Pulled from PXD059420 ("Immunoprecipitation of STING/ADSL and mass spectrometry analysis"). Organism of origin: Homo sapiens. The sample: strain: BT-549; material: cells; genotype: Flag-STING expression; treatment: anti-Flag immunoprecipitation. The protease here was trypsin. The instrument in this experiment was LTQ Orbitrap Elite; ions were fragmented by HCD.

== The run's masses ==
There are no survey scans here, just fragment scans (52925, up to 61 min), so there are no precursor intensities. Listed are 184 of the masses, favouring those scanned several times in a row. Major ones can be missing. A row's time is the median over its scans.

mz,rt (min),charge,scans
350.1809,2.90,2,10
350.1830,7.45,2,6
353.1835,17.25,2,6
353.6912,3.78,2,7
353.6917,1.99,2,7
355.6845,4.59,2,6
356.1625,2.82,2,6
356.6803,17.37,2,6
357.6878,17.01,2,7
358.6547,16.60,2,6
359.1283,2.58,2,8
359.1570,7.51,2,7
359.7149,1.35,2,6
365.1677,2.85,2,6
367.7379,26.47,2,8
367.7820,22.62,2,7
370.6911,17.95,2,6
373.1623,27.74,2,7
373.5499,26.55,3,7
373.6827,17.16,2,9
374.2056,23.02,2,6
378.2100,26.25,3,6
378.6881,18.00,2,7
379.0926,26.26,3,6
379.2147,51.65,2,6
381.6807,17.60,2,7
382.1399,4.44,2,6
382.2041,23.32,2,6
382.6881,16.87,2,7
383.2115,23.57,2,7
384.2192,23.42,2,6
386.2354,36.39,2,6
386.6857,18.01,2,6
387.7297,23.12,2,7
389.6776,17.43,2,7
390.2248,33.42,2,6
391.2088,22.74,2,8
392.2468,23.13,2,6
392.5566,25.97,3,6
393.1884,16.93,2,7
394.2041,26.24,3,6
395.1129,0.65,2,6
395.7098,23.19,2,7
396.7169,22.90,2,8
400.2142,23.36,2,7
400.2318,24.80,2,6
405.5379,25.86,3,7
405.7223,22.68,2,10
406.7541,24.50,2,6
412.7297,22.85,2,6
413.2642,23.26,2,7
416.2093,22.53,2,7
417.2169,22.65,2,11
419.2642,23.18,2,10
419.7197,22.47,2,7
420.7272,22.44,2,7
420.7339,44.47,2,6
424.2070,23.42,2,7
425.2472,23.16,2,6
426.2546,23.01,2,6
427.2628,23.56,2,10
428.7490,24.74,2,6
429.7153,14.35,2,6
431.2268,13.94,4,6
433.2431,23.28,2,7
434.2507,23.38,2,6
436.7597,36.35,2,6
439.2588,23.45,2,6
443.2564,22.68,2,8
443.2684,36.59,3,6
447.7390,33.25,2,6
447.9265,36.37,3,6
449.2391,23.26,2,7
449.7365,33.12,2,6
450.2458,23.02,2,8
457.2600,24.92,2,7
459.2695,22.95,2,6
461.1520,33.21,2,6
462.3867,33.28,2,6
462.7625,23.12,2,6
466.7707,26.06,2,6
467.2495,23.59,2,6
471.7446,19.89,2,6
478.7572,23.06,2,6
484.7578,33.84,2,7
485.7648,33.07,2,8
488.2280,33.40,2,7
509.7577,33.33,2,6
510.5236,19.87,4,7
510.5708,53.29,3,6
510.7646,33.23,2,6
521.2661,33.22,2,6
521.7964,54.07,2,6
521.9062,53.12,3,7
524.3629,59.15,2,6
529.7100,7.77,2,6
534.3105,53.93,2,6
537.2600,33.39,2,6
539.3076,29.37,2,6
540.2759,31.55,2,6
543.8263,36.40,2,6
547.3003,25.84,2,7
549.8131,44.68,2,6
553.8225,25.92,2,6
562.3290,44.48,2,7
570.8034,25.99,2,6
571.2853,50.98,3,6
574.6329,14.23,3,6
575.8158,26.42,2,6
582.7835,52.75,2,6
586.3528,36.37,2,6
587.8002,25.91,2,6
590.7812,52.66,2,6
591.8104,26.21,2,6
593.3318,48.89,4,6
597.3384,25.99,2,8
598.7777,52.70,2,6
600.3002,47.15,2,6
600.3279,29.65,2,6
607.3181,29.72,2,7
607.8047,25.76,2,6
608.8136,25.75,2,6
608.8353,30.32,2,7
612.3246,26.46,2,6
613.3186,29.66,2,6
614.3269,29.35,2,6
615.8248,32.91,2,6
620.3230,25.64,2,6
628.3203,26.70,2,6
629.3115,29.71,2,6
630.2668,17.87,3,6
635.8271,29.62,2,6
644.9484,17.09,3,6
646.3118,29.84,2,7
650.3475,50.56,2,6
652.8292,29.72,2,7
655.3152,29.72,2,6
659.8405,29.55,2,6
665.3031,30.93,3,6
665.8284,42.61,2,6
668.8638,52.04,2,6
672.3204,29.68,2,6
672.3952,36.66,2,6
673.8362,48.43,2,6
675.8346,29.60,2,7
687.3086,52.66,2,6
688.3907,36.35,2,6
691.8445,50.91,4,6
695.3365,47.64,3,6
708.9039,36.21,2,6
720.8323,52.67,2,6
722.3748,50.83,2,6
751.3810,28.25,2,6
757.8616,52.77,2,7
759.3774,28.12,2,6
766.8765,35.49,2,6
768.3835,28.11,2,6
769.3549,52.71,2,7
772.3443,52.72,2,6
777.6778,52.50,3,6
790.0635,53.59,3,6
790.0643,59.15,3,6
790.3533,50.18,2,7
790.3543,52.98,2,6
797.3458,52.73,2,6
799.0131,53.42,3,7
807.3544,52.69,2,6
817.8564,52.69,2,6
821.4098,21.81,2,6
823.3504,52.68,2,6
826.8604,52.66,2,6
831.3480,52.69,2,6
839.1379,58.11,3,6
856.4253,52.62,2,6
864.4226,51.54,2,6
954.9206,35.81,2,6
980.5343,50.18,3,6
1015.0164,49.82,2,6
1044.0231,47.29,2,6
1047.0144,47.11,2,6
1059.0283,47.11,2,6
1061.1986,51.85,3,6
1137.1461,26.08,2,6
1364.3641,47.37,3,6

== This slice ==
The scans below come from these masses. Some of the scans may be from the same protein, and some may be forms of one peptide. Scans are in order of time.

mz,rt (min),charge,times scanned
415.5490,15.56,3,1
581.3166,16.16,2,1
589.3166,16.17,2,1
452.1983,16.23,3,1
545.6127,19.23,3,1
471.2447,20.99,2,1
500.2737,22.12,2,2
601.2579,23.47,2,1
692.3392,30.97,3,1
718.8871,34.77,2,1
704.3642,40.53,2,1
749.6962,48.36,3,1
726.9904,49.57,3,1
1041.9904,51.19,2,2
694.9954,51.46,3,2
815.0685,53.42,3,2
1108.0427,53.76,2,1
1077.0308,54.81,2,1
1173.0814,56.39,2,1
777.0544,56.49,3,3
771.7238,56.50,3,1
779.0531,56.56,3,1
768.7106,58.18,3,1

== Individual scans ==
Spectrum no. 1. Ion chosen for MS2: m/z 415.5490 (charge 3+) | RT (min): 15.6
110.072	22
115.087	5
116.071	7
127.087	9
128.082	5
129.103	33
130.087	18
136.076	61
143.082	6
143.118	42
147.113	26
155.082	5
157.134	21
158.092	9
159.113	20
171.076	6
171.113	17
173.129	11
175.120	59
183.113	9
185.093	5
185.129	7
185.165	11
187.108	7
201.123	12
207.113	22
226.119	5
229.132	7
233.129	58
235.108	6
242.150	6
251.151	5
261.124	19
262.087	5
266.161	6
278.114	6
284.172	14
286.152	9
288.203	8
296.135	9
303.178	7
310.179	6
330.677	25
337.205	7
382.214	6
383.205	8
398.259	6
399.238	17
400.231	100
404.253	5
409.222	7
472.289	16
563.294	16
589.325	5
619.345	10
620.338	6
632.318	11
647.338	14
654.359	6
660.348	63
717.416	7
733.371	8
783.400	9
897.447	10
Peptide matches:
- LAYNEEQIHK - confident, 99%
Peak identities:
110.072	22	imm H
115.087	5	none
116.071	7	none
127.087	9	none
128.082	5	none
129.103	33	y1-H2O
130.087	18	y1-NH3
136.076	61	imm Y
143.082	6	none
143.118	42	none
147.113	26	y1
155.082	5	none
157.134	21	a2
158.092	9	none
159.113	20	none
171.076	6	none
171.113	17	none
173.129	11	none
175.120	59	none
183.113	9	none
185.093	5	none
185.129	7	b2
185.165	11	none
187.108	7	none
201.123	12	none
207.113	22	none
226.119	5	none
229.132	7	none
233.129	58	none
235.108	6	none
242.150	6	none
251.151	5	none
261.124	19	none
262.087	5	none
266.161	6	y2-H2O
278.114	6	none
284.172	14	y2
286.152	9	none
288.203	8	none
296.135	9	none
303.178	7	none
310.179	6	none
330.677	25	none
337.205	7	none
382.214	6	none
383.205	8	none
398.259	6	none
399.238	17	none
400.231	100	none
404.253	5	none
409.222	7	none
472.289	16	none
563.294	16	none
589.325	5	none
619.345	10	none
620.338	6	none
632.318	11	none
647.338	14	none
654.359	6	y5
660.348	63	none
717.416	7	none
733.371	8	none
783.400	9	y6
897.447	10	y7

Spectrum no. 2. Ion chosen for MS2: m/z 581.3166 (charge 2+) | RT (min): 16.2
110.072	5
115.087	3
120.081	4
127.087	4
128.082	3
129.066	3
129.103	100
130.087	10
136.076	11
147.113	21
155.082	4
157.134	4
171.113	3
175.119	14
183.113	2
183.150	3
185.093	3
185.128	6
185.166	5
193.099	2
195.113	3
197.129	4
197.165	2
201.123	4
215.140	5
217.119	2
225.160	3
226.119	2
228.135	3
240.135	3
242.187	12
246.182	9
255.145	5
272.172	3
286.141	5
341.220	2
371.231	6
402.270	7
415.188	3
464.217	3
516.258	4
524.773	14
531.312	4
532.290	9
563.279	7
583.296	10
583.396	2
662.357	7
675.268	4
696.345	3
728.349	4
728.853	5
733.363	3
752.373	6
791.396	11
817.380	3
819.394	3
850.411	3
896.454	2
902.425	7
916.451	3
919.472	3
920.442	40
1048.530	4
Peptide matches:
- LKEEMEGVVK - confident, 99%
Peak identities:
110.072	5	none
115.087	3	none
120.081	4	none
127.087	4	none
128.082	3	none
129.066	3	none
129.103	100	y1-H2O
130.087	10	y1-NH3
136.076	11	none
147.113	21	y1
155.082	4	none
157.134	4	none
171.113	3	none
175.119	14	none
183.113	2	none
183.150	3	none
185.093	3	none
185.128	6	none
185.166	5	none
193.099	2	none
195.113	3	none
197.129	4	none
197.165	2	none
201.123	4	none
215.140	5	none
217.119	2	none
225.160	3	b2-NH3
226.119	2	none
228.135	3	none
240.135	3	none
242.187	12	b2
246.182	9	y2
255.145	5	none
272.172	3	none
286.141	5	internal-EGV
341.220	2	none
371.231	6	b3
402.270	7	y4
415.188	3	none
464.217	3	none
516.258	4	y9-NH3^2
524.773	14	y9^2
531.312	4	y5
532.290	9	none
563.279	7	none
583.296	10	none
583.396	2	none
662.357	7	y6
675.268	4	none
696.345	3	none
728.349	4	none
728.853	5	none
733.363	3	none
752.373	6	none
791.396	11	y7
817.380	3	b7
819.394	3	none
850.411	3	none
896.454	2	none
902.425	7	y8-H2O
916.451	3	b8
919.472	3	none
920.442	40	y8
1048.530	4	y9

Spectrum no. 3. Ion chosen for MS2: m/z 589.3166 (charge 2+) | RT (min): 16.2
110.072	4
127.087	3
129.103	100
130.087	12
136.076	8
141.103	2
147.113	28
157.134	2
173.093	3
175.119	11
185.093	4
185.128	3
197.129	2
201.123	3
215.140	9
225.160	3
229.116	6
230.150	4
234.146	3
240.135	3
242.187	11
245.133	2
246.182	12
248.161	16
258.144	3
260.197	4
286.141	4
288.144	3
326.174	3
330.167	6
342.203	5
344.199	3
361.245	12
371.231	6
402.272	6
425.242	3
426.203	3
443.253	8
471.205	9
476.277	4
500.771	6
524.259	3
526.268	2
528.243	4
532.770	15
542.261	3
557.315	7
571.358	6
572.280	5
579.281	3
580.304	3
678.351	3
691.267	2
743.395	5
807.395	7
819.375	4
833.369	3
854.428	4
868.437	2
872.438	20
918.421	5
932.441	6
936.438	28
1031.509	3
Relative to scan 2, the neutral mass is about 16.00 Da heavier. The peaks in common include scan 2's b2, b3, y1, y2 and y4. Shifted by that mass: that scan's b7 to 833.369, b8 to 932.441, y6 to 678.351, y7 to 807.395, y8 to 936.438.
Peptide matches:
- LKEEM[Oxidation]EGVVK - confident, 99%
Peak identities:
110.072	4	none
127.087	3	none
129.103	100	y1-H2O
130.087	12	y1-NH3
136.076	8	none
141.103	2	none
147.113	28	y1
157.134	2	none
173.093	3	none
175.119	11	none
185.093	4	none
185.128	3	none
197.129	2	none
201.123	3	none
215.140	9	none
225.160	3	b2-NH3
229.116	6	none
230.150	4	none
234.146	3	none
240.135	3	none
242.187	11	b2
245.133	2	none
246.182	12	y2
248.161	16	none
258.144	3	none
260.197	4	none
286.141	4	internal-EGV
288.144	3	none
326.174	3	none
330.167	6	none
342.203	5	none
344.199	3	none
361.245	12	none
371.231	6	b3
402.272	6	y4
425.242	3	none
426.203	3	none
443.253	8	none
471.205	9	none
476.277	4	none
500.771	6	y9-CH4SO^2
524.259	3	y9-NH3^2
526.268	2	none
528.243	4	none
532.770	15	y9^2
542.261	3	none
557.315	7	parent-CH4SO^2
571.358	6	none
572.280	5	none
579.281	3	none
580.304	3	parent-H2O^2
678.351	3	y6
691.267	2	none
743.395	5	y7-CH4SO
807.395	7	y7
819.375	4	none
833.369	3	b7
854.428	4	none
868.437	2	b8-CH4SO
872.438	20	y8-CH4SO
918.421	5	y8-H2O
932.441	6	b8
936.438	28	y8
1031.509	3	b9

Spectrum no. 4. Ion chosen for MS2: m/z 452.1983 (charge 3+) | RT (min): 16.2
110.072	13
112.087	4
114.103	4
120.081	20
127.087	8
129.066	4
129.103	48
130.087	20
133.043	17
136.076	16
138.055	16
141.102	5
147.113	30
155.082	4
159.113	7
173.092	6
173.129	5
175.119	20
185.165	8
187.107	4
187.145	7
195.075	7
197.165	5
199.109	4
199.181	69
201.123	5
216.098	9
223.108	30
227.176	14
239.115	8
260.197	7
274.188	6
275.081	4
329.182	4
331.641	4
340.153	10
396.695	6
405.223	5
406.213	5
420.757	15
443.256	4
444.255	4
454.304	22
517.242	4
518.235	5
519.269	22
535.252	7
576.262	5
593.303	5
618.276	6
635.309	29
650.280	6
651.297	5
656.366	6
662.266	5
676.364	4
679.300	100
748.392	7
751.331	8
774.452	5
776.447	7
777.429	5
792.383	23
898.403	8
Peptide matches:
- AM[Oxidation]THFTDEC[Carbamidomethyl]VK - confident, 98%
Peak identities:
110.072	13	imm H
112.087	4	none
114.103	4	none
120.081	20	imm F
127.087	8	none
129.066	4	none
129.103	48	y1-H2O
130.087	20	y1-NH3
133.043	17	imm C(cam)
136.076	16	none
138.055	16	none
141.102	5	none
147.113	30	y1
155.082	4	b2-CH4SO
159.113	7	none
173.092	6	none
173.129	5	none
175.119	20	none
185.165	8	none
187.107	4	none
187.145	7	none
195.075	7	none
197.165	5	none
199.109	4	none
199.181	69	none
201.123	5	none
216.098	9	none
223.108	30	none
227.176	14	none
239.115	8	none
260.197	7	none
274.188	6	none
275.081	4	none
329.182	4	none
331.641	4	none
340.153	10	none
396.695	6	none
405.223	5	none
406.213	5	y3
420.757	15	none
443.256	4	none
444.255	4	none
454.304	22	none
517.242	4	y4-H2O
518.235	5	y8^2
519.269	22	none
535.252	7	y4
576.262	5	none
593.303	5	none
618.276	6	none
635.309	29	none
650.280	6	y5
651.297	5	none
656.366	6	none
662.266	5	none
676.364	4	none
679.300	100	none
748.392	7	none
751.331	8	y6
774.452	5	none
776.447	7	none
777.429	5	none
792.383	23	none
898.403	8	y7

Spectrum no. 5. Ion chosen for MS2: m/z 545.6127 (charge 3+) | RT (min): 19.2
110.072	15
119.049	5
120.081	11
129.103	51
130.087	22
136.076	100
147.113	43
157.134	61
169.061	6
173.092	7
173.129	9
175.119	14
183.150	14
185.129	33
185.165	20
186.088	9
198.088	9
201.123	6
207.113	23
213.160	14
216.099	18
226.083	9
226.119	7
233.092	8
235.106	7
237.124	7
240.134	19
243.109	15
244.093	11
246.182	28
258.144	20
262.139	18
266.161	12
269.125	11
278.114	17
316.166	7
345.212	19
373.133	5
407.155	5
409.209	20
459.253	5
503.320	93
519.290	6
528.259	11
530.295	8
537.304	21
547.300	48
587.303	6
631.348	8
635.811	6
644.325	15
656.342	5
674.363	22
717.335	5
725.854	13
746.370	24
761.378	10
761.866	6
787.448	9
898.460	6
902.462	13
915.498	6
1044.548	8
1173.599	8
Relative to scan 1, this peptide measures about 390.19 Da heavier. The peaks in common include that scan's b2 and y1. Moved by the same mass: scan 1's y2 to 674.363 (y5 here), y5 to 1044.548 (y8 here), y6 to 1173.599 (y9 here).
Peptide matches:
- LAYNEEQIHKFDK - confident, 99%
Peak identities:
110.072	15	imm H
119.049	5	none
120.081	11	imm F
129.103	51	y1-H2O
130.087	22	y1-NH3
136.076	100	imm Y
147.113	43	y1
157.134	61	a2
169.061	6	none
173.092	7	none
173.129	9	none
175.119	14	none
183.150	14	none
185.129	33	b2
185.165	20	none
186.088	9	none
198.088	9	none
201.123	6	none
207.113	23	internal-AY-CO
213.160	14	none
216.099	18	internal-NE-CO
226.083	9	internal-NE-H2O
226.119	7	none
233.092	8	none
235.106	7	internal-AY
237.124	7	none
240.134	19	none
243.109	15	none
244.093	11	internal-NE
246.182	28	none
258.144	20	none
262.139	18	y2
266.161	12	internal-HK
269.125	11	none
278.114	17	internal-YN
316.166	7	none
345.212	19	none
373.133	5	internal-NEE
407.155	5	internal-YNE
409.209	20	y3
459.253	5	none
503.320	93	none
519.290	6	y4-H2O
528.259	11	internal-HKFD
530.295	8	none
537.304	21	y4
547.300	48	none
587.303	6	y9^2
631.348	8	none
635.811	6	y10-NH3^2
644.325	15	y10^2
656.342	5	none
674.363	22	y5
717.335	5	y11-NH3^2
725.854	13	y11^2
746.370	24	none
761.378	10	y12^2
761.866	6	none
787.448	9	y6
898.460	6	none
902.462	13	none
915.498	6	none
1044.548	8	y8
1173.599	8	y9

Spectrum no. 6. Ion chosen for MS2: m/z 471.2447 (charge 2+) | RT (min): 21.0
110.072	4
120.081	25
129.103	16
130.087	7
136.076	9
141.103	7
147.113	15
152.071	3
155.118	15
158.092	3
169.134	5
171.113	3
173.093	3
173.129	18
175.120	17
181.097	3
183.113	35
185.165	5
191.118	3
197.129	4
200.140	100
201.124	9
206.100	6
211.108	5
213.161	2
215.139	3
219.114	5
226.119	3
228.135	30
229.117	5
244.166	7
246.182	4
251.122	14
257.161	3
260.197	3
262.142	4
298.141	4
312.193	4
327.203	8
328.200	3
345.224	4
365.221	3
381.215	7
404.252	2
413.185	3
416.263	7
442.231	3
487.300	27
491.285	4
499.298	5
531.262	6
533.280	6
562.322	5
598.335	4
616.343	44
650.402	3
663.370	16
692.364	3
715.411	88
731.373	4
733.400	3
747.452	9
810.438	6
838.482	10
Peptide matches:
- MFTASSGIK - probable, 90%
Peak identities:
110.072	4	none
120.081	25	imm F
129.103	16	y1-H2O
130.087	7	y1-NH3
136.076	9	none
141.103	7	none
147.113	15	y1
152.071	3	none
155.118	15	none
158.092	3	none
169.134	5	none
171.113	3	none
173.093	3	none
173.129	18	none
175.120	17	none
181.097	3	none
183.113	35	none
185.165	5	none
191.118	3	none
197.129	4	none
200.140	100	none
201.124	9	none
206.100	6	none
211.108	5	none
213.161	2	none
215.139	3	none
219.114	5	none
226.119	3	none
228.135	30	none
229.117	5	none
244.166	7	none
246.182	4	none
251.122	14	a2
257.161	3	none
260.197	3	y2
262.142	4	none
298.141	4	none
312.193	4	none
327.203	8	none
328.200	3	none
345.224	4	none
365.221	3	none
381.215	7	none
404.252	2	y4
413.185	3	none
416.263	7	none
442.231	3	none
487.300	27	none
491.285	4	y5
499.298	5	none
531.262	6	none
533.280	6	none
562.322	5	y6
598.335	4	none
616.343	44	none
650.402	3	none
663.370	16	y7
692.364	3	none
715.411	88	none
731.373	4	none
733.400	3	none
747.452	9	none
810.438	6	y8
838.482	10	none

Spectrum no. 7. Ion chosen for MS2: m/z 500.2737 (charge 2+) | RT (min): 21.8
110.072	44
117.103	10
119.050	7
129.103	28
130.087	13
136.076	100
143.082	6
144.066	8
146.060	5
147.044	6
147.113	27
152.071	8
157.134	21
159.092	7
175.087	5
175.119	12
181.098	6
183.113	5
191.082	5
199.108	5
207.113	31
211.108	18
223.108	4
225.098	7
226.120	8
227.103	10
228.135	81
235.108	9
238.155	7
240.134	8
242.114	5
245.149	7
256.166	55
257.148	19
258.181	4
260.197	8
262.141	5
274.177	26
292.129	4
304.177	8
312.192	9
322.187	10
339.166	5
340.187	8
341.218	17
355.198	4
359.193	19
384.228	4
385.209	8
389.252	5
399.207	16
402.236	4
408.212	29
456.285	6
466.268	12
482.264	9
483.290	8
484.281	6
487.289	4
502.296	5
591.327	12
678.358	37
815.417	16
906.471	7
Peptide matches:
- AIHSW[Oxidation]LTR - probable, 90%
Peak identities:
110.072	44	imm H
117.103	10	none
119.050	7	none
129.103	28	none
130.087	13	none
136.076	100	none
143.082	6	none
144.066	8	none
146.060	5	none
147.044	6	none
147.113	27	none
152.071	8	none
157.134	21	a2
159.092	7	imm W
175.087	5	none
175.119	12	y1
181.098	6	none
183.113	5	none
191.082	5	none
199.108	5	none
207.113	31	none
211.108	18	none
223.108	4	none
225.098	7	none
226.120	8	none
227.103	10	none
228.135	81	none
235.108	9	none
238.155	7	none
240.134	8	none
242.114	5	none
245.149	7	none
256.166	55	none
257.148	19	none
258.181	4	none
260.197	8	none
262.141	5	none
274.177	26	none
292.129	4	none
304.177	8	b3-H2O
312.192	9	none
322.187	10	b3
339.166	5	none
340.187	8	none
341.218	17	none
355.198	4	none
359.193	19	none
384.228	4	none
385.209	8	none
389.252	5	y3
399.207	16	y6-H2O^2
402.236	4	none
408.212	29	y6^2
456.285	6	none
466.268	12	none
482.264	9	none
483.290	8	none
484.281	6	none
487.289	4	none
502.296	5	none
591.327	12	y4
678.358	37	y5
815.417	16	y6
906.471	7	none

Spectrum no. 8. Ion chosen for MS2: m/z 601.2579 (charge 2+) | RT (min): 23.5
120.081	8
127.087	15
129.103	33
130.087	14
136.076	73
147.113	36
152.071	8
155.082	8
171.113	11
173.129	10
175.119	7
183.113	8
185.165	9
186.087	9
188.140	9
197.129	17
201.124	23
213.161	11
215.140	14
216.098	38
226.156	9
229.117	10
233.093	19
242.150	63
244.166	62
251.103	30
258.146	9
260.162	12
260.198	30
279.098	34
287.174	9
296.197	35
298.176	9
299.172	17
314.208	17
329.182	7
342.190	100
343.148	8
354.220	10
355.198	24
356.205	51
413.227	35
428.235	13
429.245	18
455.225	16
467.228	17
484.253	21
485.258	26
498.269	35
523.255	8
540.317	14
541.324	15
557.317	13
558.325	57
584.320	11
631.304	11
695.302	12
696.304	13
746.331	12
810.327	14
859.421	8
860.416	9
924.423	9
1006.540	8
Peptide matches:
- YDLDGDASM[Oxidation]AK - confident, 99%
Peak identities:
120.081	8	none
127.087	15	none
129.103	33	y1-H2O
130.087	14	y1-NH3
136.076	73	imm Y
147.113	36	y1
152.071	8	none
155.082	8	none
171.113	11	none
173.129	10	none
175.119	7	none
183.113	8	none
185.165	9	none
186.087	9	none
188.140	9	none
197.129	17	none
201.124	23	y2-NH3
213.161	11	none
215.140	14	none
216.098	38	none
226.156	9	none
229.117	10	none
233.093	19	none
242.150	63	none
244.166	62	none
251.103	30	a2
258.146	9	none
260.162	12	none
260.198	30	none
279.098	34	b2
287.174	9	none
296.197	35	none
298.176	9	none
299.172	17	none
314.208	17	none
329.182	7	none
342.190	100	none
343.148	8	none
354.220	10	none
355.198	24	none
356.205	51	none
413.227	35	none
428.235	13	none
429.245	18	none
455.225	16	none
467.228	17	none
484.253	21	none
485.258	26	none
498.269	35	none
523.255	8	y5
540.317	14	none
541.324	15	none
557.317	13	none
558.325	57	none
584.320	11	none
631.304	11	y7-CH4SO
695.302	12	y7
696.304	13	none
746.331	12	y8-CH4SO
810.327	14	y8
859.421	8	y9-CH4SO
860.416	9	none
924.423	9	none
1006.540	8	none

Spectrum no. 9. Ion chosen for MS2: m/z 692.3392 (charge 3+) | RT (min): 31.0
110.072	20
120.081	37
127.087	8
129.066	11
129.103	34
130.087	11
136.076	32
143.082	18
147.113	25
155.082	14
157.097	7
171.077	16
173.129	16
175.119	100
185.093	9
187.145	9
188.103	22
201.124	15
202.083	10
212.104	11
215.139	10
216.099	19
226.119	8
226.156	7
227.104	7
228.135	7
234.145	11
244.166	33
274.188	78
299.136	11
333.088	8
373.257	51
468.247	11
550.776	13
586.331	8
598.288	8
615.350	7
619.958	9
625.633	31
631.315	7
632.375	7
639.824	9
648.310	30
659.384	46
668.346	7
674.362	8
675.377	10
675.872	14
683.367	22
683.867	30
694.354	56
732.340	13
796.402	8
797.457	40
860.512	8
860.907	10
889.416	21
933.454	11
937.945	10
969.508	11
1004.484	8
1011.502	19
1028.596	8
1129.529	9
Peptide matches:
- LSPGGSLADAW[Oxidation]AHQEGTHPK - likely, 65%
Peak identities:
110.072	20	imm H
120.081	37	none
127.087	8	none
129.066	11	none
129.103	34	y1-H2O
130.087	11	y1-NH3
136.076	32	none
143.082	18	none
147.113	25	y1
155.082	14	none
157.097	7	none
171.077	16	none
173.129	16	a2
175.119	100	none
185.093	9	none
187.145	9	none
188.103	22	none
201.124	15	b2
202.083	10	none
212.104	11	none
215.139	10	none
216.099	19	none
226.119	8	none
226.156	7	y2-H2O
227.104	7	none
228.135	7	none
234.145	11	none
244.166	33	y2
274.188	78	none
299.136	11	none
333.088	8	none
373.257	51	none
468.247	11	none
550.776	13	none
586.331	8	none
598.288	8	none
615.350	7	none
619.958	9	none
625.633	31	y18^3
631.315	7	none
632.375	7	none
639.824	9	none
648.310	30	none
659.384	46	none
668.346	7	none
674.362	8	none
675.377	10	none
675.872	14	none
683.367	22	b8
683.867	30	none
694.354	56	none
732.340	13	y13^2
796.402	8	y7
797.457	40	none
860.512	8	none
860.907	10	y16^2
889.416	21	y17^2
933.454	11	y8
937.945	10	y18^2
969.508	11	none
1004.484	8	y9
1011.502	19	none
1028.596	8	none
1129.529	9	none

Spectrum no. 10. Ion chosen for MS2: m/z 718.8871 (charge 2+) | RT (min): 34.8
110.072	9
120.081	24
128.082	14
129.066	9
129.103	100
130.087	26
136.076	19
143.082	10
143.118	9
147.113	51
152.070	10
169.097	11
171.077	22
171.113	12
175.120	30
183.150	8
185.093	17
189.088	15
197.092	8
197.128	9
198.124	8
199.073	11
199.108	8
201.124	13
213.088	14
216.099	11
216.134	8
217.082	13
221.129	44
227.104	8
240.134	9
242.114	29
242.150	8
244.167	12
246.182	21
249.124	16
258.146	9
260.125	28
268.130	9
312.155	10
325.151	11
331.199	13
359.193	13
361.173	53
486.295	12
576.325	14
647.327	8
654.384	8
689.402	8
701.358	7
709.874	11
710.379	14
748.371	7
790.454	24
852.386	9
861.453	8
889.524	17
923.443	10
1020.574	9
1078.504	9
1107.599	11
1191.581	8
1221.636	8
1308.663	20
Peptide matches:
- KSNSMVTLGC[Carbamidomethyl]LVK - confident, 99%
Peak identities:
110.072	9	none
120.081	24	none
128.082	14	none
129.066	9	none
129.103	100	y1-H2O
130.087	26	y1-NH3
136.076	19	none
143.082	10	none
143.118	9	none
147.113	51	y1
152.070	10	none
169.097	11	none
171.077	22	none
171.113	12	none
175.120	30	none
183.150	8	none
185.093	17	none
189.088	15	none
197.092	8	none
197.128	9	none
198.124	8	b2-H2O
199.073	11	none
199.108	8	b2-NH3
201.124	13	none
213.088	14	none
216.099	11	none
216.134	8	b2
217.082	13	none
221.129	44	none
227.104	8	none
240.134	9	none
242.114	29	none
242.150	8	none
244.167	12	none
246.182	21	y2
249.124	16	none
258.146	9	none
260.125	28	none
268.130	9	none
312.155	10	none
325.151	11	none
331.199	13	none
359.193	13	none
361.173	53	none
486.295	12	none
576.325	14	y5
647.327	8	b6
654.384	8	none
689.402	8	y6
701.358	7	none
709.874	11	parent-H2O^2
710.379	14	parent-NH3^2
748.371	7	b7
790.454	24	y7
852.386	9	none
861.453	8	b8
889.524	17	y8
923.443	10	none
1020.574	9	y9
1078.504	9	b10
1107.599	11	y10
1191.581	8	b11
1221.636	8	y11
1308.663	20	y12

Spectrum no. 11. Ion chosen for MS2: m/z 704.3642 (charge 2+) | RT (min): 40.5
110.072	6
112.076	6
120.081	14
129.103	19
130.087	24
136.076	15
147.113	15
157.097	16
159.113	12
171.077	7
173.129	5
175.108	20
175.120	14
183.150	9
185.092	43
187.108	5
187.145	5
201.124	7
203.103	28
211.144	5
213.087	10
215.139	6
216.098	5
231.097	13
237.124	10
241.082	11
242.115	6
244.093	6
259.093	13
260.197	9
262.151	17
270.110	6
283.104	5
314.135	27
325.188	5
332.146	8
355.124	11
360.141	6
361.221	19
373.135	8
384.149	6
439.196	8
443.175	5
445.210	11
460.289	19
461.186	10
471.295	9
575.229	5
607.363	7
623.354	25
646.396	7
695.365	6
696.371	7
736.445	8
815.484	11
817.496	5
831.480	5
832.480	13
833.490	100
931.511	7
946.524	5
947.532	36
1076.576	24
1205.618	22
Peptide matches:
- TTEENP[Oxidation]IFVVSR - possible, 55%
Peak identities:
110.072	6	none
112.076	6	none
120.081	14	imm F
129.103	19	none
130.087	24	none
136.076	15	none
147.113	15	none
157.097	16	none
159.113	12	internal-VS-CO
171.077	7	none
173.129	5	none
175.108	20	a2
175.120	14	y1
183.150	9	none
185.092	43	b2-H2O
187.108	5	internal-VS
187.145	5	none
201.124	7	none
203.103	28	b2
211.144	5	none
213.087	10	internal-TE-H2O
215.139	6	none
216.098	5	internal-EN-CO
231.097	13	internal-TE
237.124	10	none
241.082	11	internal-EE-H2O
242.115	6	none
244.093	6	internal-EN
259.093	13	internal-EE
260.197	9	none
262.151	17	y2
270.110	6	none
283.104	5	none
314.135	27	b3-H2O
325.188	5	none
332.146	8	b3
355.124	11	internal-EEN-H2O
360.141	6	internal-TEE
361.221	19	y3
373.135	8	internal-EEN
384.149	6	none
439.196	8	none
443.175	5	b4-H2O
445.210	11	none
460.289	19	y4
461.186	10	b4
471.295	9	none
575.229	5	b5
607.363	7	y5
623.354	25	none
646.396	7	none
695.365	6	none
696.371	7	none
736.445	8	none
815.484	11	y7-H2O
817.496	5	none
831.480	5	none
832.480	13	none
833.490	100	y7
931.511	7	none
946.524	5	none
947.532	36	y8
1076.576	24	y9
1205.618	22	y10

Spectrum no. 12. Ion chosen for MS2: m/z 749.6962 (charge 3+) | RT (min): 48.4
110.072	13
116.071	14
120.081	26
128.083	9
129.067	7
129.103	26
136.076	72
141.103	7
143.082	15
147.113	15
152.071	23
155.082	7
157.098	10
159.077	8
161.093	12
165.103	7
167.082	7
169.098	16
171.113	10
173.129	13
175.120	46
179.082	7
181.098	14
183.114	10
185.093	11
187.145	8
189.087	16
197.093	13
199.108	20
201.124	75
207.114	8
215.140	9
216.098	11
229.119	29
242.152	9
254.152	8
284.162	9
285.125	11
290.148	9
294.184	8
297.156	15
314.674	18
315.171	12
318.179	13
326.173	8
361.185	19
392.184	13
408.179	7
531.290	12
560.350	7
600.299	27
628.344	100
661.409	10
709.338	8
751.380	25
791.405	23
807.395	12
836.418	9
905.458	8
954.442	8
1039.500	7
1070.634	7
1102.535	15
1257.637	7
Peptide matches: not identified

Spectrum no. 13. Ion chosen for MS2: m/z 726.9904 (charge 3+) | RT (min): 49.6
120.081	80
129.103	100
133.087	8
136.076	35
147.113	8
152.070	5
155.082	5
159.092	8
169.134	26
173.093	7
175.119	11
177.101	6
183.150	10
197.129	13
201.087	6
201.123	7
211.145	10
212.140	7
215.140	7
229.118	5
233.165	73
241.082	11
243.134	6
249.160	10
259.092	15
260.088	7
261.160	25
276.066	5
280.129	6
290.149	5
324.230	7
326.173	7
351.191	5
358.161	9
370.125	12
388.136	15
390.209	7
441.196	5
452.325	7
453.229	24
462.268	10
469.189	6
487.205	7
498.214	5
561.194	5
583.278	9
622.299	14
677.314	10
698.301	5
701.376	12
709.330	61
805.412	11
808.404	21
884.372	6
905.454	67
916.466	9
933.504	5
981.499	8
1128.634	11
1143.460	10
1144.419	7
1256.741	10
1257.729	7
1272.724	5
Peptide matches:
- AEN[Deamidated]GPIDWSGDMPVSC[Carbamidomethyl]SLSR - probable, 95%
Peak identities:
120.081	80	none
129.103	100	none
133.087	8	none
136.076	35	none
147.113	8	none
152.070	5	none
155.082	5	none
159.092	8	imm W
169.134	26	none
173.093	7	a2
175.119	11	y1
177.101	6	none
183.150	10	none
197.129	13	none
201.087	6	b2
201.123	7	none
211.145	10	none
212.140	7	none
215.140	7	none
229.118	5	none
233.165	73	none
241.082	11	none
243.134	6	none
249.160	10	none
259.092	15	none
260.088	7	internal-SGD
261.160	25	none
276.066	5	none
280.129	6	none
290.149	5	none
324.230	7	none
326.173	7	internal-PID
351.191	5	none
358.161	9	none
370.125	12	none
388.136	15	none
390.209	7	none
441.196	5	none
452.325	7	none
453.229	24	y8^2
462.268	10	y4
469.189	6	none
487.205	7	none
498.214	5	none
561.194	5	none
583.278	9	b6
622.299	14	y5
677.314	10	none
698.301	5	b7
701.376	12	none
709.330	61	y6
805.412	11	none
808.404	21	y7
884.372	6	b8
905.454	67	y8
916.466	9	none
933.504	5	none
981.499	8	none
1128.634	11	none
1143.460	10	b11
1144.419	7	none
1256.741	10	none
1257.729	7	none
1272.724	5	none

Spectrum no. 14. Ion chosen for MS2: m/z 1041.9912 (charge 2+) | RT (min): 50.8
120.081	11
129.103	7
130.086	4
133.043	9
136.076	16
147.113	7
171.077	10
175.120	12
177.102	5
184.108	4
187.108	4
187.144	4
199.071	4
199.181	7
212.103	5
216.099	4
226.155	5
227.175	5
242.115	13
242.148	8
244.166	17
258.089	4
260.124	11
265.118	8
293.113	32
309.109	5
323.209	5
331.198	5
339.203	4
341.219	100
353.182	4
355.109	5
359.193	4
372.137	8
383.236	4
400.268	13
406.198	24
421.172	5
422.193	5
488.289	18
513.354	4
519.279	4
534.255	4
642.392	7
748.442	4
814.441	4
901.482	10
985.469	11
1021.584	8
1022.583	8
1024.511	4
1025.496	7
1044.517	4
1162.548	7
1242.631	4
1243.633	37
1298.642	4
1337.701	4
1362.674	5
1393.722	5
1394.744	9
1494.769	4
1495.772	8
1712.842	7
Peptide matches:
- NPC[Carbamidomethyl]GC[Carbamidomethyl]TGSEVSSVFIFPPK - confident, 99%
Peak identities:
120.081	11	imm F
129.103	7	y1-H2O
130.086	4	y1-NH3
133.043	9	imm C(cam)
136.076	16	none
147.113	7	y1
171.077	10	none
175.120	12	none
177.102	5	none
184.108	4	a2
187.108	4	none
187.144	4	none
199.071	4	none
199.181	7	none
212.103	5	b2
216.099	4	none
226.155	5	y2-H2O
227.175	5	none
242.115	13	none
242.148	8	none
244.166	17	y2
258.089	4	none
260.124	11	none
265.118	8	none
293.113	32	none
309.109	5	none
323.209	5	y3-H2O
331.198	5	none
339.203	4	none
341.219	100	y3
353.182	4	none
355.109	5	b3-NH3
359.193	4	none
372.137	8	b3
383.236	4	none
400.268	13	none
406.198	24	none
421.172	5	none
422.193	5	none
488.289	18	y4
513.354	4	none
519.279	4	none
534.255	4	none
642.392	7	none
748.442	4	y6
814.441	4	none
901.482	10	none
985.469	11	none
1021.584	8	y9
1022.583	8	y9 iso1
1024.511	4	none
1025.496	7	none
1044.517	4	none
1162.548	7	none
1242.631	4	none
1243.633	37	none
1298.642	4	none
1337.701	4	none
1362.674	5	none
1393.722	5	y13
1394.744	9	none
1494.769	4	y14
1495.772	8	y14 iso1
1712.842	7	none

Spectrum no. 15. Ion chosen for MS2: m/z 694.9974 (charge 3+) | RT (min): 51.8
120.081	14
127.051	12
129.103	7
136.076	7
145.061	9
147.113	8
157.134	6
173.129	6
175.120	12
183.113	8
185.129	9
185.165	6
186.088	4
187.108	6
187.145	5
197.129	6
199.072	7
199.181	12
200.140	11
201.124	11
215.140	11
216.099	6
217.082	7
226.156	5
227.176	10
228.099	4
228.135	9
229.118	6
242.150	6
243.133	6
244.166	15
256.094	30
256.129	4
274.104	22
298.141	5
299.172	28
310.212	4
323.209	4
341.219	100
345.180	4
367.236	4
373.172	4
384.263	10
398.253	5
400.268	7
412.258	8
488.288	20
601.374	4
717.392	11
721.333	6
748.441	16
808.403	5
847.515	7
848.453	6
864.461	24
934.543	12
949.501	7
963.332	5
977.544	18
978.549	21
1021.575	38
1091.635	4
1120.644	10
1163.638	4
Same neutral mass as scan 14, in a different charge state. Recurring here: that scan's y1, y2, y3, y4, y6 and y9.
Peptide matches:
- NPC[Carbamidomethyl]GC[Carbamidomethyl]TGSEVSSVFIFPPK - confident, 99%
Peak identities:
120.081	14	imm F
127.051	12	none
129.103	7	y1-H2O
136.076	7	none
145.061	9	none
147.113	8	y1
157.134	6	none
173.129	6	none
175.120	12	none
183.113	8	none
185.129	9	none
185.165	6	none
186.088	4	none
187.108	6	none
187.145	5	none
197.129	6	none
199.072	7	none
199.181	12	none
200.140	11	none
201.124	11	none
215.140	11	none
216.099	6	none
217.082	7	none
226.156	5	y2-H2O
227.176	10	none
228.099	4	none
228.135	9	none
229.118	6	none
242.150	6	none
243.133	6	none
244.166	15	y2
256.094	30	internal-GSE-H2O
256.129	4	none
274.104	22	internal-GSE
298.141	5	none
299.172	28	none
310.212	4	none
323.209	4	y3-H2O
341.219	100	y3
345.180	4	none
367.236	4	none
373.172	4	internal-GSEV
384.263	10	none
398.253	5	none
400.268	7	none
412.258	8	none
488.288	20	y4
601.374	4	y5
717.392	11	none
721.333	6	none
748.441	16	y6
808.403	5	none
847.515	7	y7
848.453	6	none
864.461	24	none
934.543	12	y8
949.501	7	none
963.332	5	b9
977.544	18	none
978.549	21	none
1021.575	38	y9
1091.635	4	none
1120.644	10	y10
1163.638	4	none

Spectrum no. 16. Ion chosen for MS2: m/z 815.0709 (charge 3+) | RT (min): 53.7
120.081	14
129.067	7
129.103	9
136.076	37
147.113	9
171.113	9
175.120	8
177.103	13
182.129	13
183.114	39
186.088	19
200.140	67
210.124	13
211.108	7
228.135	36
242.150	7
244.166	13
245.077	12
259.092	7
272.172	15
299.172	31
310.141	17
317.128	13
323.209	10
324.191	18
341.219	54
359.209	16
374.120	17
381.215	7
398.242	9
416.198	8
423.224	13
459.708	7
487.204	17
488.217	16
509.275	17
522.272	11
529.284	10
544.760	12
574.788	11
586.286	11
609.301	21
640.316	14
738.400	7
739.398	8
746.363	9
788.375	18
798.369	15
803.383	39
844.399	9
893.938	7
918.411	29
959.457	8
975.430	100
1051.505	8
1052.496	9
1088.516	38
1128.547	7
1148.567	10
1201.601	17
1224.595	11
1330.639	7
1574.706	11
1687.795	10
Peptide matches:
- QVLGQMVIDEELLGDGHSYSPR - confident, 99%
Peak identities:
120.081	14	none
129.067	7	none
129.103	9	none
136.076	37	imm Y
147.113	9	none
171.113	9	internal-LG
175.120	8	y1
177.103	13	none
182.129	13	none
183.114	39	none
186.088	19	internal-GQ
200.140	67	a2
210.124	13	b2-H2O
211.108	7	b2-NH3
228.135	36	b2
242.150	7	none
244.166	13	none
245.077	12	internal-DE
259.092	7	internal-EE
272.172	15	y2
299.172	31	internal-LGQ
310.141	17	none
317.128	13	internal-GQM
323.209	10	b3-H2O
324.191	18	b3-NH3
341.219	54	b3
359.209	16	y3
374.120	17	internal-DEE
381.215	7	b4-NH3
398.242	9	b4
416.198	8	internal-GQMV
423.224	13	none
459.708	7	y8^2
487.204	17	internal-IDEE
488.217	16	y9^2
509.275	17	b5-NH3
522.272	11	y4
529.284	10	none
544.760	12	y10^2
574.788	11	none
586.286	11	none
609.301	21	y5
640.316	14	b6-NH3
738.400	7	b7-H2O
739.398	8	none
746.363	9	y6
788.375	18	none
798.369	15	none
803.383	39	y7
844.399	9	y15^2
893.938	7	y16^2
918.411	29	y8
959.457	8	y17^2
975.430	100	y9
1051.505	8	none
1052.496	9	none
1088.516	38	y10
1128.547	7	none
1148.567	10	none
1201.601	17	y11
1224.595	11	b11-H2O
1330.639	7	y12
1574.706	11	y14
1687.795	10	y15

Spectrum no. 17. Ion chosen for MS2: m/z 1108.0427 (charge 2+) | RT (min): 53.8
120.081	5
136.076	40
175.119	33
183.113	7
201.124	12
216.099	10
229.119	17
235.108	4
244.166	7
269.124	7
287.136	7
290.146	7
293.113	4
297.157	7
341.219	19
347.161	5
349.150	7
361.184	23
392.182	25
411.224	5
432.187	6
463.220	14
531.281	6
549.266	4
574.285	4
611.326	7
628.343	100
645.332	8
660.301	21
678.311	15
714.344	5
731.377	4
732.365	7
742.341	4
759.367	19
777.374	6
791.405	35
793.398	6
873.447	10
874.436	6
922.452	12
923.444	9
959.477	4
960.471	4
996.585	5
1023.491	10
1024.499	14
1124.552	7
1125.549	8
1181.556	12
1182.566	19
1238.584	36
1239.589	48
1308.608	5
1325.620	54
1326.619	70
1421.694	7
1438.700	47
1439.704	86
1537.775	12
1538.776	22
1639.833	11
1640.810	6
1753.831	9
Peptide matches:
- DLYANTVLSGGTTMYPGIADR - confident, 99%
Peak identities:
120.081	5	none
136.076	40	imm Y
175.119	33	y1
183.113	7	none
201.124	12	a2
216.099	10	internal-NT
229.119	17	b2
235.108	4	internal-YA
244.166	7	none
269.124	7	internal-ANT-H2O
287.136	7	internal-ANT
290.146	7	y2
293.113	4	none
297.157	7	none
341.219	19	none
347.161	5	none
349.150	7	internal-YAN
361.184	23	y3
392.182	25	b3
411.224	5	none
432.187	6	none
463.220	14	b4
531.281	6	none
549.266	4	none
574.285	4	none
611.326	7	none
628.343	100	y6
645.332	8	none
660.301	21	b6-H2O
678.311	15	b6
714.344	5	none
731.377	4	none
732.365	7	none
742.341	4	none
759.367	19	b7-H2O
777.374	6	b7
791.405	35	y7
793.398	6	none
873.447	10	none
874.436	6	none
922.452	12	y8
923.444	9	none
959.477	4	b9-H2O
960.471	4	b9-NH3
996.585	5	none
1023.491	10	y9
1024.499	14	none
1124.552	7	y10
1125.549	8	y10 iso1
1181.556	12	y11
1182.566	19	none
1238.584	36	y12
1239.589	48	y12 iso1
1308.608	5	none
1325.620	54	y13
1326.619	70	y13 iso1
1421.694	7	none
1438.700	47	y14
1439.704	86	none
1537.775	12	y15
1538.776	22	none
1639.833	11	none
1640.810	6	none
1753.831	9	none

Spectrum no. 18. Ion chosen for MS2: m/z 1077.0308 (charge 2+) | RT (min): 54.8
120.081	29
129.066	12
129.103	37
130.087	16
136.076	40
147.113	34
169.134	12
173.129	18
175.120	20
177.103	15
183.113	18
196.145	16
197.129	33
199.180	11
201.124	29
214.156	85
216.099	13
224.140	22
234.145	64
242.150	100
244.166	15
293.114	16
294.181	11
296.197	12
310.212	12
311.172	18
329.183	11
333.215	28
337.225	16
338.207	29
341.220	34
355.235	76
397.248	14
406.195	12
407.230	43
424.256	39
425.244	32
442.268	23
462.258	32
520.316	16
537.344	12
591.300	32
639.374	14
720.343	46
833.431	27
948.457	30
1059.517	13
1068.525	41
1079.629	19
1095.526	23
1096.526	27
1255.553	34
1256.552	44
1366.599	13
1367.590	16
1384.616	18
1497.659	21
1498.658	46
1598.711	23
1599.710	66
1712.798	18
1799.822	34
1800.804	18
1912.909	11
Peptide matches:
- QLLSLTNQC[Carbamidomethyl]FDIEEEVSK - confident, 99%
Peak identities:
120.081	29	imm F
129.066	12	none
129.103	37	y1-H2O
130.087	16	y1-NH3
136.076	40	none
147.113	34	y1
169.134	12	none
173.129	18	internal-LS-CO
175.120	20	none
177.103	15	none
183.113	18	internal-LS-H2O
196.145	16	none
197.129	33	none
199.180	11	none
201.124	29	internal-LS
214.156	85	a2
216.099	13	internal-TN
224.140	22	b2-H2O
234.145	64	y2
242.150	100	b2
244.166	15	none
293.114	16	none
294.181	11	none
296.197	12	none
310.212	12	none
311.172	18	internal-LTN-H2O
329.183	11	internal-LTN
333.215	28	y3
337.225	16	b3-H2O
338.207	29	b3-NH3
341.220	34	none
355.235	76	b3
397.248	14	none
406.195	12	none
407.230	43	none
424.256	39	b4-H2O
425.244	32	b4-NH3
442.268	23	b4
462.258	32	y4
520.316	16	none
537.344	12	b5-H2O
591.300	32	y5
639.374	14	b6-NH3
720.343	46	y6
833.431	27	y7
948.457	30	y8
1059.517	13	none
1068.525	41	parent-NH3^2
1079.629	19	none
1095.526	23	y9
1096.526	27	y9 iso1
1255.553	34	y10
1256.552	44	y10 iso1
1366.599	13	y11-NH3
1367.590	16	none
1384.616	18	none
1497.659	21	y12
1498.658	46	none
1598.711	23	y13
1599.710	66	none
1712.798	18	none
1799.822	34	none
1800.804	18	none
1912.909	11	none

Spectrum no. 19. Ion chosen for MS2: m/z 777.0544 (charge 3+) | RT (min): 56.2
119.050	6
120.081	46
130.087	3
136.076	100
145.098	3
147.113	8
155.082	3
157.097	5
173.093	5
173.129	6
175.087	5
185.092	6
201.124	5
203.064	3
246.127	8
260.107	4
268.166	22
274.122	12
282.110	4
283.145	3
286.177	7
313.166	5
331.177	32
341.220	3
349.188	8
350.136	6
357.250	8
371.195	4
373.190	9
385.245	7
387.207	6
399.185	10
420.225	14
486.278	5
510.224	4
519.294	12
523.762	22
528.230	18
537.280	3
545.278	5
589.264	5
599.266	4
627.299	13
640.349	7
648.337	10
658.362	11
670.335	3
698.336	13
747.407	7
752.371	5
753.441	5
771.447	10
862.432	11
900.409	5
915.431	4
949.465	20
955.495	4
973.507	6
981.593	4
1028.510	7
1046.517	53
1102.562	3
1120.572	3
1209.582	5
Peptide matches:
- ATLVC[Carbamidomethyl]LISDFYPSDVEVAW[Oxidation]K - probable, 90%
Peak identities:
119.050	6	none
120.081	46	imm F
130.087	3	y1-NH3
136.076	100	imm Y
145.098	3	a2
147.113	8	y1
155.082	3	b2-H2O
157.097	5	internal-PS-CO
173.093	5	b2
173.129	6	internal-IS-CO
175.087	5	none
185.092	6	internal-PS
201.124	5	internal-IS
203.064	3	none
246.127	8	internal-C[Carbamidomethyl]L-CO
260.107	4	internal-VC[Carbamidomethyl]
268.166	22	b3-H2O
274.122	12	internal-C[Carbamidomethyl]L
282.110	4	none
283.145	3	none
286.177	7	b3
313.166	5	none
331.177	32	y2-H2O
341.220	3	none
349.188	8	y2
350.136	6	internal-SDF
357.250	8	a4
371.195	4	none
373.190	9	internal-LVC[Carbamidomethyl]
385.245	7	b4
387.207	6	internal-C[Carbamidomethyl]LI
399.185	10	none
420.225	14	y3
486.278	5	internal-LVC[Carbamidomethyl]L
510.224	4	none
519.294	12	y4
523.762	22	y9^2
528.230	18	internal-PSDVE
537.280	3	none
545.278	5	b5
589.264	5	none
599.266	4	none
627.299	13	internal-PSDVEV
640.349	7	b6-H2O
648.337	10	y5
658.362	11	b6
670.335	3	none
698.336	13	none
747.407	7	y6
752.371	5	none
753.441	5	b7-H2O
771.447	10	b7
862.432	11	y7
900.409	5	none
915.431	4	none
949.465	20	y8
955.495	4	b9-H2O
973.507	6	b9
981.593	4	none
1028.510	7	y9-H2O
1046.517	53	y9
1102.562	3	b10-H2O
1120.572	3	b10
1209.582	5	y10

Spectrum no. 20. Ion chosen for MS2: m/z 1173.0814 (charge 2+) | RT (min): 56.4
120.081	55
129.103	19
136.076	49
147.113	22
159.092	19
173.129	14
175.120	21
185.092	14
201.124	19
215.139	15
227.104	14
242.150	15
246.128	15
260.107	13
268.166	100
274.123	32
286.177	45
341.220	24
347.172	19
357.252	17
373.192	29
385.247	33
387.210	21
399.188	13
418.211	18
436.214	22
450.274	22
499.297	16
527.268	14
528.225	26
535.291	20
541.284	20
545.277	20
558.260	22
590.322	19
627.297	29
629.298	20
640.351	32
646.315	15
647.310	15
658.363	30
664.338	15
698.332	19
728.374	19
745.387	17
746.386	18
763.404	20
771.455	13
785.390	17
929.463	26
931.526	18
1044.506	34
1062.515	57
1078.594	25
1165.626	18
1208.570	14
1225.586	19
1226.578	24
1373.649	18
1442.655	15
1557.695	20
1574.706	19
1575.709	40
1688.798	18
Relative to scan 19, this peptide measures about 16.01 Da heavier. Shared peaks include scan 19's b3, b4, b5, b6, b7 and y1. Moved by the same mass: that scan's y4 to 535.291, y5 to 664.338, y6 to 763.404, y9 to 1062.515, y10 to 1225.586.
Peptide matches:
- ATLVC[Carbamidomethyl]LISDFYPSDVEVAW[Dioxidation]K - probable, 90%
Peak identities:
120.081	55	imm F
129.103	19	y1-H2O
136.076	49	imm Y
147.113	22	y1
159.092	19	imm W
173.129	14	internal-IS-CO
175.120	21	none
185.092	14	internal-PS
201.124	19	internal-IS
215.139	15	internal-TL
227.104	14	none
242.150	15	none
246.128	15	internal-C[Carbamidomethyl]L-CO
260.107	13	internal-VC[Carbamidomethyl]
268.166	100	b3-H2O
274.123	32	internal-C[Carbamidomethyl]L
286.177	45	b3
341.220	24	none
347.172	19	y2-H2O
357.252	17	a4
373.192	29	internal-LVC[Carbamidomethyl]
385.247	33	b4
387.210	21	internal-C[Carbamidomethyl]LI
399.188	13	internal-PSDV
418.211	18	y3-H2O
436.214	22	none
450.274	22	none
499.297	16	none
527.268	14	b5-H2O
528.225	26	none
535.291	20	y4
541.284	20	none
545.277	20	b5
558.260	22	none
590.322	19	none
627.297	29	none
629.298	20	none
640.351	32	b6-H2O
646.315	15	y5-H2O
647.310	15	y5-NH3
658.363	30	b6
664.338	15	y5
698.332	19	none
728.374	19	none
745.387	17	y6-H2O
746.386	18	y6-NH3
763.404	20	y6
771.455	13	b7
785.390	17	none
929.463	26	none
931.526	18	none
1044.506	34	y9-H2O
1062.515	57	y9
1078.594	25	none
1165.626	18	none
1208.570	14	none
1225.586	19	y10
1226.578	24	none
1373.649	18	none
1442.655	15	none
1557.695	20	y13-NH3
1574.706	19	y13
1575.709	40	none
1688.798	18	none

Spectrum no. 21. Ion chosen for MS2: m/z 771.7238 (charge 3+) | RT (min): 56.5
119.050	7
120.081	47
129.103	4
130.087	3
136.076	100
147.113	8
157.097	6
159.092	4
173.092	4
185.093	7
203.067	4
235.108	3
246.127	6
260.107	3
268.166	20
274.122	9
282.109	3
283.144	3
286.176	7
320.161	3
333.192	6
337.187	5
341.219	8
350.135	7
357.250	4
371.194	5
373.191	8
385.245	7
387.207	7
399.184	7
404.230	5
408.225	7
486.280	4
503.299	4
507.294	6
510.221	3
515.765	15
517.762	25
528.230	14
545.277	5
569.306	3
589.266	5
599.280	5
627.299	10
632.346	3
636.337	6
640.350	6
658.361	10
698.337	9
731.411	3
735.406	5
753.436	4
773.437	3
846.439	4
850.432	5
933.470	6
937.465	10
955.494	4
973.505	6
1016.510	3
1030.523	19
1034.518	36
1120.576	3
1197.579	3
Against scan 19, this peptide measures about 15.99 Da lighter. Shared peaks include scan 19's b2, b3, b4, b5, b6, b9, b10 and y1. Moved by the same mass: scan 19's y2 to 333.192, y3 to 404.230, y4 to 503.299, y5 to 632.346, y6 to 731.411.
Peptide matches:
- ATLVC[Carbamidomethyl]LISDFYPSDVEVAWK - confident, 99%
Peak identities:
119.050	7	none
120.081	47	imm F
129.103	4	y1-H2O
130.087	3	y1-NH3
136.076	100	imm Y
147.113	8	y1
157.097	6	internal-PS-CO
159.092	4	imm W
173.092	4	b2
185.093	7	internal-PS
203.067	4	internal-SD
235.108	3	none
246.127	6	internal-C[Carbamidomethyl]L-CO
260.107	3	internal-VC[Carbamidomethyl]
268.166	20	b3-H2O
274.122	9	internal-C[Carbamidomethyl]L
282.109	3	none
283.144	3	none
286.176	7	b3
320.161	3	none
333.192	6	y2
337.187	5	none
341.219	8	none
350.135	7	internal-SDF
357.250	4	a4
371.194	5	none
373.191	8	internal-LVC[Carbamidomethyl]
385.245	7	b4
387.207	7	y3-NH3
399.184	7	none
404.230	5	y3
408.225	7	none
486.280	4	none
503.299	4	y4
507.294	6	none
510.221	3	none
515.765	15	y9^2
517.762	25	none
528.230	14	internal-PSDVE
545.277	5	b5
569.306	3	none
589.266	5	none
599.280	5	none
627.299	10	internal-PSDVEV
632.346	3	y5
636.337	6	none
640.350	6	b6-H2O
658.361	10	b6
698.337	9	none
731.411	3	y6
735.406	5	none
753.436	4	b7-H2O
773.437	3	none
846.439	4	y7
850.432	5	none
933.470	6	y8
937.465	10	none
955.494	4	b9-H2O
973.505	6	b9
1016.510	3	none
1030.523	19	y9
1034.518	36	none
1120.576	3	b10
1197.579	3	none

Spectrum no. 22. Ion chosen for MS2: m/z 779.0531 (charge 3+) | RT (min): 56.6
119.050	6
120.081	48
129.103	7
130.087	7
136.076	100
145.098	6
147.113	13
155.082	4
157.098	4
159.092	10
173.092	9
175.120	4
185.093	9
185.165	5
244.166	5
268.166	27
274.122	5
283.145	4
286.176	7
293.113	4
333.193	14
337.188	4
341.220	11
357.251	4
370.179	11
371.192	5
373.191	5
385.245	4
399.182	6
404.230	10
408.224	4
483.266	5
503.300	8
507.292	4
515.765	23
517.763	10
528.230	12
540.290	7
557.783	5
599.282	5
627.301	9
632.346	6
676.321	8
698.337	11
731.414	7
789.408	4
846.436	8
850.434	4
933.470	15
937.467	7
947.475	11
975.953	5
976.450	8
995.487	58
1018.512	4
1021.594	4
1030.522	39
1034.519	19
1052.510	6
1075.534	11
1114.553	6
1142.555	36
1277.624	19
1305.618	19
Against scan 21, the neutral mass is about 21.99 Da heavier. The peaks in common include scan 21's y3, y4, y5, y6, y7, y8, y9 and y9^2. Moved by the same mass: that scan's b9 to 995.487, b10 to 1142.555.
Peptide matches:
- ATLVC[Carbamidomethyl]LISDFYPSDVEVAWK, carrying a sodium ion in place of a proton (+21.982 Da) at an undetermined site - probable, 90%
Peak identities:
119.050	6	none
120.081	48	imm F
129.103	7	y1-H2O
130.087	7	y1-NH3
136.076	100	imm Y
145.098	6	a2
147.113	13	y1
155.082	4	b2-H2O
157.098	4	internal-PS-CO
159.092	10	imm W
173.092	9	b2
175.120	4	none
185.093	9	internal-PS
185.165	5	none
244.166	5	none
268.166	27	b3-H2O
274.122	5	internal-C[Carbamidomethyl]L
283.145	4	none
286.176	7	b3
293.113	4	none
333.193	14	y2
337.188	4	none
341.220	11	none
357.251	4	a4
370.179	11	none
371.192	5	none
373.191	5	internal-LVC[Carbamidomethyl]
385.245	4	b4
399.182	6	none
404.230	10	y3
408.224	4	none
483.266	5	none
503.300	8	y4
507.292	4	none
515.765	23	y9^2
517.763	10	none
528.230	12	internal-PSDVE
540.290	7	none
557.783	5	none
599.282	5	none
627.301	9	internal-PSDVEV
632.346	6	y5
676.321	8	none
698.337	11	none
731.414	7	y6
789.408	4	none
846.436	8	y7
850.434	4	none
933.470	15	y8
937.467	7	none
947.475	11	none
975.953	5	y16^2
976.450	8	y16^2 iso1
995.487	58	b9
1018.512	4	none
1021.594	4	none
1030.522	39	y9
1034.519	19	none
1052.510	6	none
1075.534	11	none
1114.553	6	a10
1142.555	36	b10
1277.624	19	a11
1305.618	19	b11

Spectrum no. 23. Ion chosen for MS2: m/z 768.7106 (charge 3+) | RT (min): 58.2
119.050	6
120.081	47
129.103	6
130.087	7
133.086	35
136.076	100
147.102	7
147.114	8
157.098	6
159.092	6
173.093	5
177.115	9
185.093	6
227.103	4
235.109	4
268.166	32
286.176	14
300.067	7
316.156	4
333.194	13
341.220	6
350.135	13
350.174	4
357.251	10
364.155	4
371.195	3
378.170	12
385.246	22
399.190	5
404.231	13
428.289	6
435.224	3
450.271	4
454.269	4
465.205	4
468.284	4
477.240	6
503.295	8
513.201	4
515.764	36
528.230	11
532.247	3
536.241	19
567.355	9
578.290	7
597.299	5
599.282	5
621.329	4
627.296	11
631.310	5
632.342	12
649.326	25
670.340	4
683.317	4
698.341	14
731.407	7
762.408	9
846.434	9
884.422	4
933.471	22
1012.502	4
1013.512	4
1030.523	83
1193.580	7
Compared with scan 21, the neutral mass is about 9.04 Da lighter. Shared peaks include that scan's y3, y4, y5, y6, y7, y8, y9 and y9^2. Moved by the same mass: that scan's b5 to 536.241, b6 to 649.326.
Peptide matches:
- ATLVC[Trioxidation]LISDFYPSDVEVAWK - probable, 90%
Peak identities:
119.050	6	none
120.081	47	imm F
129.103	6	y1-H2O
130.087	7	y1-NH3
133.086	35	none
136.076	100	imm Y
147.102	7	none
147.114	8	y1
157.098	6	internal-PS-CO
159.092	6	imm W
173.093	5	b2
177.115	9	none
185.093	6	internal-PS
227.103	4	none
235.109	4	none
268.166	32	b3-H2O
286.176	14	b3
300.067	7	none
316.156	4	none
333.194	13	y2
341.220	6	none
350.135	13	internal-SDF
350.174	4	none
357.251	10	a4
364.155	4	internal-LVC[Trioxidation]
371.195	3	none
378.170	12	internal-C[Trioxidation]LI
385.246	22	b4
399.190	5	internal-PSDV
404.231	13	y3
428.289	6	none
435.224	3	none
450.271	4	none
454.269	4	none
465.205	4	internal-TLVC[Trioxidation]
468.284	4	none
477.240	6	internal-LVC[Trioxidation]L
503.295	8	y4
513.201	4	internal-SDFY
515.764	36	y9^2
528.230	11	internal-PSDVE
532.247	3	none
536.241	19	b5
567.355	9	none
578.290	7	none
597.299	5	y10^2
599.282	5	none
621.329	4	a6
627.296	11	internal-PSDVEV
631.310	5	b6-H2O
632.342	12	y5
649.326	25	b6
670.340	4	none
683.317	4	none
698.341	14	none
731.407	7	y6
762.408	9	b7
846.434	9	y7
884.422	4	none
933.471	22	y8
1012.502	4	y9-H2O
1013.512	4	y9-NH3
1030.523	83	y9
1193.580	7	y10

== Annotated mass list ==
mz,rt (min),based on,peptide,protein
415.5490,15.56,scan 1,LAYNEEQIHK,TBK1
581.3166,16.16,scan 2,LKEEMEGVVK,TBK1
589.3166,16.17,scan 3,LKEEM[Oxidation]EGVVK,TBK1
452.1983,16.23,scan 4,AM[Oxidation]THFTDEC[Carbamidomethyl]VK,TBK1
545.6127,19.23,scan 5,LAYNEEQIHKFDK,TBK1
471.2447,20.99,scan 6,MFTASSGIK,TBK1
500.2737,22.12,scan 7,AIHSW[Oxidation]LTR,PSMB4
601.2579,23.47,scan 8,YDLDGDASM[Oxidation]AK,TBK1
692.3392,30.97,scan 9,LSPGGSLADAW[Oxidation]AHQEGTHPK (uncertain),"TBK1, if the peptide is right"
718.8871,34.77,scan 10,KSNSMVTLGC[Carbamidomethyl]LVK,-
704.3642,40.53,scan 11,TTEENP[Oxidation]IFVVSR (uncertain),"TBK1, if the peptide is right"
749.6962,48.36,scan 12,unassigned,-
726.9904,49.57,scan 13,AEN[Deamidated]GPIDWSGDMPVSC[Carbamidomethyl]SLSR,TBK1
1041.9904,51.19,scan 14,NPC[Carbamidomethyl]GC[Carbamidomethyl]TGSEVSSVFIFPPK,-
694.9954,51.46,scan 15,NPC[Carbamidomethyl]GC[Carbamidomethyl]TGSEVSSVFIFPPK,-
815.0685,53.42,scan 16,QVLGQMVIDEELLGDGHSYSPR,PSMB4
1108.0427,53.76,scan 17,DLYANTVLSGGTTMYPGIADR,ACTG1 (or a close relative)
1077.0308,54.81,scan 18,QLLSLTNQC[Carbamidomethyl]FDIEEEVSK,TBK1
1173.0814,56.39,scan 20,ATLVC[Carbamidomethyl]LISDFYPSDVEVAW[Dioxidation]K,-
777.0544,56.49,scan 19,ATLVC[Carbamidomethyl]LISDFYPSDVEVAW[Oxidation]K,-
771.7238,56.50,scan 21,ATLVC[Carbamidomethyl]LISDFYPSDVEVAWK,-
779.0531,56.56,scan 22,ATLVC[Carbamidomethyl]LISDFYPSDVEVAWK with a sodium ion in place of a proton (+21.982 Da); the site is not settled,-
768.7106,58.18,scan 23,ATLVC[Trioxidation]LISDFYPSDVEVAWK,-

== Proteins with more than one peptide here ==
- Scans 1, 2, 3, 4, 5, 6, 8, 13 and 18: 8 peptides of Serine/threonine-protein kinase TBK1 (TBK1, Q9UHD2). These scans cover residues 252-271, 406-416, 575-587, 597-607, 629-646, 662-670 and 693-702 of its 729 residues. Scans 9 and 11 may belong here too.
- Scans 7 and 16: 2 peptides of Proteasome subunit beta type-4 (PSMB4, P28070). These scans cover residues 110-139 of its 264 residues.